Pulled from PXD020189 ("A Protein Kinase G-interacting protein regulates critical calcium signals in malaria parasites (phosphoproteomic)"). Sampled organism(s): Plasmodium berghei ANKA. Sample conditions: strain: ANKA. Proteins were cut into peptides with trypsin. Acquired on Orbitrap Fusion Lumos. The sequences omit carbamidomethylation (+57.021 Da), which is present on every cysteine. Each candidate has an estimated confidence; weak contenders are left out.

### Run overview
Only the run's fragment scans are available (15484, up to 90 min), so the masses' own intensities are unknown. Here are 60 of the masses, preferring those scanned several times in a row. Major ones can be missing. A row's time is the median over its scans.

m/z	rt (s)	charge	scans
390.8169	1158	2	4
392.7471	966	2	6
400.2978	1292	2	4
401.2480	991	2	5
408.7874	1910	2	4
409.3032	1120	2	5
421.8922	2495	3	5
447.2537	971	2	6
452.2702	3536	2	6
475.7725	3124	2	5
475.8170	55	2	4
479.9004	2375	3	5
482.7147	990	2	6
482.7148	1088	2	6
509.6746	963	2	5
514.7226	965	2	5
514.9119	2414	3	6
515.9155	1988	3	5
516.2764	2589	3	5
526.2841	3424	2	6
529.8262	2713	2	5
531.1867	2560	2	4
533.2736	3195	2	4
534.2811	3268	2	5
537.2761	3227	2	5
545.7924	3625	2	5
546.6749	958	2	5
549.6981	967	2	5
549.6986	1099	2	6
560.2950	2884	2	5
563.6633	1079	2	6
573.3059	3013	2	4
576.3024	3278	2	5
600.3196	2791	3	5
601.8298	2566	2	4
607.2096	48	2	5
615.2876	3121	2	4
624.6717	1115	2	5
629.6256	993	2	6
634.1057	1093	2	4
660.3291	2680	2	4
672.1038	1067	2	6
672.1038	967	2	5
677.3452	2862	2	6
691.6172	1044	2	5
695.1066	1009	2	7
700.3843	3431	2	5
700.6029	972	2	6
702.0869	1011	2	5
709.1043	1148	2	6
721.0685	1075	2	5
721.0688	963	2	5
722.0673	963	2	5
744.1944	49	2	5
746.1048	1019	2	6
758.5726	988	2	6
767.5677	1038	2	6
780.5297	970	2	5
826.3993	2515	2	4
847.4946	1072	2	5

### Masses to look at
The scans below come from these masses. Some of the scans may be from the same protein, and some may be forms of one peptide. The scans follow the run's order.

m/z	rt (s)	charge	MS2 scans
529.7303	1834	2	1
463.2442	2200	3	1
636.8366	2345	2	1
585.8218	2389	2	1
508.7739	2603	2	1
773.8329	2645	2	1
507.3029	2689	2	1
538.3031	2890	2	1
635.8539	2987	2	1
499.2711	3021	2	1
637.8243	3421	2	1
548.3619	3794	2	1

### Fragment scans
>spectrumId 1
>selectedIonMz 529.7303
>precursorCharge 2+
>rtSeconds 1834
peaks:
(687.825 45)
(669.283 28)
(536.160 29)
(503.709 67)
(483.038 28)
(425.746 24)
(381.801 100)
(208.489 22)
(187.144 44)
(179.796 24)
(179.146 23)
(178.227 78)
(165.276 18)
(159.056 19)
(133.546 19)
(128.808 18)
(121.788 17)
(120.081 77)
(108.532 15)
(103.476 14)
Sequence: FNQSDYER (toss-up)
From: Suppressor of forked domain-containing protein (PBANKA_1241300, A0A509AV82), if the peptide is right
Peak annotations: 669.283 y5+, 120.081 Imm-F

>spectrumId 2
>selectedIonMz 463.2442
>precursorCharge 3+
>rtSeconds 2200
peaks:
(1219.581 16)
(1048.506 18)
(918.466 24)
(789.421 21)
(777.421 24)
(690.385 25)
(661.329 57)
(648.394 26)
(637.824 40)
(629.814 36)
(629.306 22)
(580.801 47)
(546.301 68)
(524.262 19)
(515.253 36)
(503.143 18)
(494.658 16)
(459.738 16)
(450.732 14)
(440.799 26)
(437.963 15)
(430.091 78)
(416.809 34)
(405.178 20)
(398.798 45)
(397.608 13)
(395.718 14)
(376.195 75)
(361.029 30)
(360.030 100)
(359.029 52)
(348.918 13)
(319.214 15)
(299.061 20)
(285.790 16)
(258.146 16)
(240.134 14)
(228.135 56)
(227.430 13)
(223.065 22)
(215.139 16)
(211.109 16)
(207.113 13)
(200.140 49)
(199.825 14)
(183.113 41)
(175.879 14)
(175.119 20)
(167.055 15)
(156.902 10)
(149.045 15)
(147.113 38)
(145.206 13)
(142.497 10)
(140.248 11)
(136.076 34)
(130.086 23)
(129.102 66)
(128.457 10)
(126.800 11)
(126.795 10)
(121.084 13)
Sequence: LNLEEKDGISNR (near certain)
From: AP2 domain transcription factor, putative (PBANKA_0909600, A0A509APM3)
Peak annotations: 175.119 y1+, 376.195 y3+, 546.301 y5+, 661.329 y6+, 789.421 y7+, 918.466 y8+, 459.738 y8++, 524.262 y9++, 580.801 y10++, 637.824 y11++, 228.135 b2+, 450.732 y8-H2O++, 515.253 y9-H2O++, 629.306 y11-NH3++, 211.109 b2-NH3+, 200.140 a2+, 240.134 int GIS-H2O, 258.146 int GIS

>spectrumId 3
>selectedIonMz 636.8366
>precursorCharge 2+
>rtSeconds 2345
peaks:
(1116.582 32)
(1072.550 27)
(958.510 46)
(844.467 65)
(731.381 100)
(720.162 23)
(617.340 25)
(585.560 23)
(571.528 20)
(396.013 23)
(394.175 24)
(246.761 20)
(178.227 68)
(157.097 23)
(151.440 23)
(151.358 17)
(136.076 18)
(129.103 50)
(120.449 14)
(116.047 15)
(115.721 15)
Sequence: GVGTNLNNINTR (very likely)
From: Suppressor of forked domain-containing protein (PBANKA_1241300, A0A509AV82)
Peak annotations: 617.340 y5+, 731.381 y6+, 844.467 y7+, 958.510 y8+, 1116.582 y10+, 157.097 b2+, 129.103 a2+

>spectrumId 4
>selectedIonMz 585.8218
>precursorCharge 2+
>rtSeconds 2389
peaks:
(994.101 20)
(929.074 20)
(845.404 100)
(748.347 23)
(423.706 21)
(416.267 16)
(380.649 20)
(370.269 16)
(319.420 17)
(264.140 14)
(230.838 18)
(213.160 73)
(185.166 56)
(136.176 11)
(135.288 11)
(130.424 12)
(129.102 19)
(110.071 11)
Sequence: VLIPSEQEQK (very likely)
From: Suppressor of forked domain-containing protein (PBANKA_1241300, A0A509AV82)
Peak annotations: 748.347 y6+, 845.404 y7+, 213.160 b2+, 129.102 y1-H2O+, 185.166 a2+

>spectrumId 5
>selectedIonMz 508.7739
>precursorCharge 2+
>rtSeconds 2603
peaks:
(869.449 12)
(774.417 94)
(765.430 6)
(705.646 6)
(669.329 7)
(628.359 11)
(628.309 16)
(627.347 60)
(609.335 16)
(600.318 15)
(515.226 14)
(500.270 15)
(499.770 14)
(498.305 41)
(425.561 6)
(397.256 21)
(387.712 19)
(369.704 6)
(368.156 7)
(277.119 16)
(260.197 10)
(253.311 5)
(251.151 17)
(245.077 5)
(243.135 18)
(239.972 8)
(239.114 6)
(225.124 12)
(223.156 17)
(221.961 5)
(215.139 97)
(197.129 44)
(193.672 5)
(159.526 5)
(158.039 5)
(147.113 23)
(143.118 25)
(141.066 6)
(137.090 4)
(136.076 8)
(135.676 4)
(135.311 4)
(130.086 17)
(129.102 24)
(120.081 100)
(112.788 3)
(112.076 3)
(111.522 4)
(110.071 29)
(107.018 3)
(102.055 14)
Sequence: ELFETHLK (near certain)
From: Suppressor of forked domain-containing protein (PBANKA_1241300, A0A509AV82)
Peak annotations: 147.113 y1+, 260.197 y2+, 397.256 y3+, 498.305 y4+, 627.347 y5+, 774.417 y6+, 387.712 y6++, 243.135 b2+, 129.102 y1-H2O+, 130.086 y1-NH3+, 609.335 y5-H2O+, 225.124 b2-H2O+, 102.055 a1+, 215.139 a2+, 499.770 prec-H2O++, 223.156 int HL-CO, 239.114 int TH, 251.151 int HL, 277.119 int FE, 368.156 int ETH, 515.226 int FETH, 110.071 Imm-H, 120.081 Imm-F, 500.270 prec-H2O++ iso1

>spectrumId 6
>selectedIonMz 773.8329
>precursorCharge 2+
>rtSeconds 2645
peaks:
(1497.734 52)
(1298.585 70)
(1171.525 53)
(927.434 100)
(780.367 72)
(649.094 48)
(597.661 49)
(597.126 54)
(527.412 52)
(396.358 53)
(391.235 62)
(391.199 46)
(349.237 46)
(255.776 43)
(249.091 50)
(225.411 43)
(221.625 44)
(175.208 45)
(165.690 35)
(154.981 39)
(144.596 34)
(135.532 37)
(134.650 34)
Sequence: M(ox)TQNEFNQFESR (very likely)
From: Suppressor of forked domain-containing protein (PBANKA_1241300, A0A509AV82)
Peak annotations: 391.199 y3+, 780.367 y6+, 927.434 y7+, 1298.585 y10+, 249.091 b2+

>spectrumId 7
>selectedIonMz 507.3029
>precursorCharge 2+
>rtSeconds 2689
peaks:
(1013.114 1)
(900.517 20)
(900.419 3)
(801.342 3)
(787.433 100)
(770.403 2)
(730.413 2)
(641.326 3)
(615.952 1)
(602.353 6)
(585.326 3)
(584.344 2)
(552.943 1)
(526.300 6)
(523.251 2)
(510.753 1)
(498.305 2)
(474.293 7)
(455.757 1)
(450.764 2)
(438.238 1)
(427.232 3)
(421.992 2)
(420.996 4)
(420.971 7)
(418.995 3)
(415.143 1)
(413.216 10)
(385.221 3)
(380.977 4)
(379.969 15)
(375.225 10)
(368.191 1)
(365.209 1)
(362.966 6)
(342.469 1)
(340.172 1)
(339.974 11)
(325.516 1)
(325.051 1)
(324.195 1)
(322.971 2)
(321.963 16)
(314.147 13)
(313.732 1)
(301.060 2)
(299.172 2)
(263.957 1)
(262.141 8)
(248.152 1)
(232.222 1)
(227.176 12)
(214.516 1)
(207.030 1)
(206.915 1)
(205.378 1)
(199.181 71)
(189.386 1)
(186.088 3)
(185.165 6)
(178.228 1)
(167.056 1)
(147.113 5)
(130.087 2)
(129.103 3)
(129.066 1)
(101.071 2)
Sequence: ILGQQVLDK (toss-up); or IIGQQVLDK (toss-up)
I/L variants: identical fragment masses.
From: Uncharacterized protein (PBANKA_1200600, A0A509ALD2)
Peak annotations for the leading candidate: 147.113 y1+, 262.141 y2+, 375.225 y3+, 474.293 y4+, 602.353 y5+, 730.413 y6+, 787.433 y7+, 900.517 y8+, 450.764 y8++, 227.176 b2+, 129.103 y1-H2O+, 130.087 y1-NH3+, 584.344 y5-H2O+, 585.326 y5-NH3+, 770.403 y7-NH3+, 199.181 a2+, 186.088 int GQ, 299.172 int LGQ, 314.147 int GQQ, 413.216 int GQQV, 427.232 int LGQQ, 101.071 Imm-Q

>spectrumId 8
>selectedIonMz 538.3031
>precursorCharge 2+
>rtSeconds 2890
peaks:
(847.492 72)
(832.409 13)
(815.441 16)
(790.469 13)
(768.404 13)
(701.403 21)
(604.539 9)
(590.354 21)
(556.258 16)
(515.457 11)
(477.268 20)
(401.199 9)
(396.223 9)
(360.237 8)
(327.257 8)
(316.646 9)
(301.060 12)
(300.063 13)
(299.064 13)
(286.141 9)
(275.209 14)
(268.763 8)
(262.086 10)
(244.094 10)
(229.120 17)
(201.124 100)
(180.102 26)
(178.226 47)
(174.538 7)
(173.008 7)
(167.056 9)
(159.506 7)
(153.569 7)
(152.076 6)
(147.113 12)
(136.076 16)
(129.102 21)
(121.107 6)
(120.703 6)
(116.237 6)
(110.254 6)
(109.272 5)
Sequence: DIGSLLSDKK (near certain)
From: AP2 domain transcription factor, putative (PBANKA_0909600, A0A509APM3)
Peak annotations: 147.113 y1+, 275.209 y2+, 477.268 y4+, 590.354 y5+, 790.469 y7+, 847.492 y8+, 229.120 b2+, 286.141 b3+, 129.102 y1-H2O+, 201.124 a2+

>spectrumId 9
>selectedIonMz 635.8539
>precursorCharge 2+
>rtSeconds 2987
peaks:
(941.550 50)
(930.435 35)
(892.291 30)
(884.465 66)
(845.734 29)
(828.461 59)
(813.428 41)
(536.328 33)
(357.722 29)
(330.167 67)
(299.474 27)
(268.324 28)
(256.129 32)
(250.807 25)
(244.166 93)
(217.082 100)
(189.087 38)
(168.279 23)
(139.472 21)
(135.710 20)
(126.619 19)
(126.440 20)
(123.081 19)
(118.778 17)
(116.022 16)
Sequence: SEILNQAASLPK (very likely)
From: AP2 domain transcription factor, putative (PBANKA_0909600, A0A509APM3)
Peak annotations: 244.166 y2+, 828.461 y8+, 941.550 y9+, 217.082 b2+, 330.167 b3+, 189.087 a2+

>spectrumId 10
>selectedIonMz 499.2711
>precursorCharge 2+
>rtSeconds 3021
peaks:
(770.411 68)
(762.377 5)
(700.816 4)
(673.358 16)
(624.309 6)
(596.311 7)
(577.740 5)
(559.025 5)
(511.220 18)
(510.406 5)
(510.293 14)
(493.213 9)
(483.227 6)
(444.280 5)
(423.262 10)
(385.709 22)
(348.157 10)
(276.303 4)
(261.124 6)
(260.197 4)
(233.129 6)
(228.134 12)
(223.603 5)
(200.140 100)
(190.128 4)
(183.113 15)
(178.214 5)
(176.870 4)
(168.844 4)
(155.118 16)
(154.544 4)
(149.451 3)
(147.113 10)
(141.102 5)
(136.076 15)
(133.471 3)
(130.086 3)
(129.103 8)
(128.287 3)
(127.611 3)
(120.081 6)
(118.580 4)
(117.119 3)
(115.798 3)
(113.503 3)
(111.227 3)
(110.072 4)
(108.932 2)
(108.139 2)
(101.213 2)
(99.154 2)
Sequence: NLPYSYIK (near certain)
From: Suppressor of forked domain-containing protein (PBANKA_1241300, A0A509AV82)
Peak annotations: 147.113 y1+, 260.197 y2+, 423.262 y3+, 510.293 y4+, 673.358 y5+, 770.411 y6+, 385.709 y6++, 228.134 b2+, 129.103 y1-H2O+, 130.086 y1-NH3+, 200.140 a2+, 233.129 int PY-CO, 261.124 int PY, 348.157 int PYS, 511.220 int PYSY, 624.309 int PYSYI, 136.076 Imm-Y

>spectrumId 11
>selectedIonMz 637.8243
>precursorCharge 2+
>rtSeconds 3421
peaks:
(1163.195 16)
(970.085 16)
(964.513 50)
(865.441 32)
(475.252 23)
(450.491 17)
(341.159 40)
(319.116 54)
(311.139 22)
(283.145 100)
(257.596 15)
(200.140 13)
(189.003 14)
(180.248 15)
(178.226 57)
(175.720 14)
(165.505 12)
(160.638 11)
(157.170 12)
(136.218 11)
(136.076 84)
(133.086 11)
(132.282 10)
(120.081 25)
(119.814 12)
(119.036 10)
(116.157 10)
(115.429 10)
Sequence: YFVNYINVDK (very likely)
From: Suppressor of forked domain-containing protein (PBANKA_1241300, A0A509AV82)
Peak annotations: 475.252 y4+, 865.441 y7+, 964.513 y8+, 311.139 b2+, 283.145 a2+, 120.081 Imm-F, 136.076 Imm-Y

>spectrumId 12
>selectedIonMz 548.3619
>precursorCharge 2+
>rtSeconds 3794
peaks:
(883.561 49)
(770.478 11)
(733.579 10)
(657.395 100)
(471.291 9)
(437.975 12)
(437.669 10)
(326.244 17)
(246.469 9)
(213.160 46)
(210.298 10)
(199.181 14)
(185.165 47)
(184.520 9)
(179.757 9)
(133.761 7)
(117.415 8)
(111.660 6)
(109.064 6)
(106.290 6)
Sequence: LVIIPINSVK (very likely)
From: Suppressor of forked domain-containing protein (PBANKA_1241300, A0A509AV82)
Peak annotations: 657.395 y6+, 770.478 y7+, 883.561 y8+, 213.160 b2+, 326.244 b3+, 185.165 a2+

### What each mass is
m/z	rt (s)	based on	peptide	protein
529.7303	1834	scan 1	FNQSDYER (uncertain)	Suppressor of forked domain-containing protein (A0A509AV82), if the peptide is right
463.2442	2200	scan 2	LNLEEKDGISNR	AP2 domain transcription factor, putative (A0A509APM3)
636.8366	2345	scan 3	GVGTNLNNINTR	Suppressor of forked domain-containing protein (A0A509AV82)
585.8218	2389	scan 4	VLIPSEQEQK	Suppressor of forked domain-containing protein (A0A509AV82)
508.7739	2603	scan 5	ELFETHLK	Suppressor of forked domain-containing protein (A0A509AV82)
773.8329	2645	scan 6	M(ox)TQNEFNQFESR	Suppressor of forked domain-containing protein (A0A509AV82)
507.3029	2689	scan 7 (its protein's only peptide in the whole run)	ILGQQVLDK (I or L uncertain)	Uncharacterized protein (A0A509ALD2) (rests on one peptide)
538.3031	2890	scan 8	DIGSLLSDKK	AP2 domain transcription factor, putative (A0A509APM3)
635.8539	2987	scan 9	SEILNQAASLPK	AP2 domain transcription factor, putative (A0A509APM3)
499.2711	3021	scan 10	NLPYSYIK	Suppressor of forked domain-containing protein (A0A509AV82)
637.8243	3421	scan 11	YFVNYINVDK	Suppressor of forked domain-containing protein (A0A509AV82)
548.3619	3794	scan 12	LVIIPINSVK	Suppressor of forked domain-containing protein (A0A509AV82)

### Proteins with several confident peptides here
- Scans 2, 8 and 9: 3 peptides of AP2 domain transcription factor, putative (PBANKA_0909600, A0A509APM3). These scans cover residues 388-399, 595-604 and 1464-1475 of its 2192 residues.
- Scans 3, 4, 5, 6, 10, 11 and 12: 7 peptides of Suppressor of forked domain-containing protein (PBANKA_1241300, A0A509AV82). These scans cover residues 20-27, 260-269, 365-374, 509-516, 606-615, 758-769 and 1076-1087 of its 1180 residues. Scan 1 may belong here too.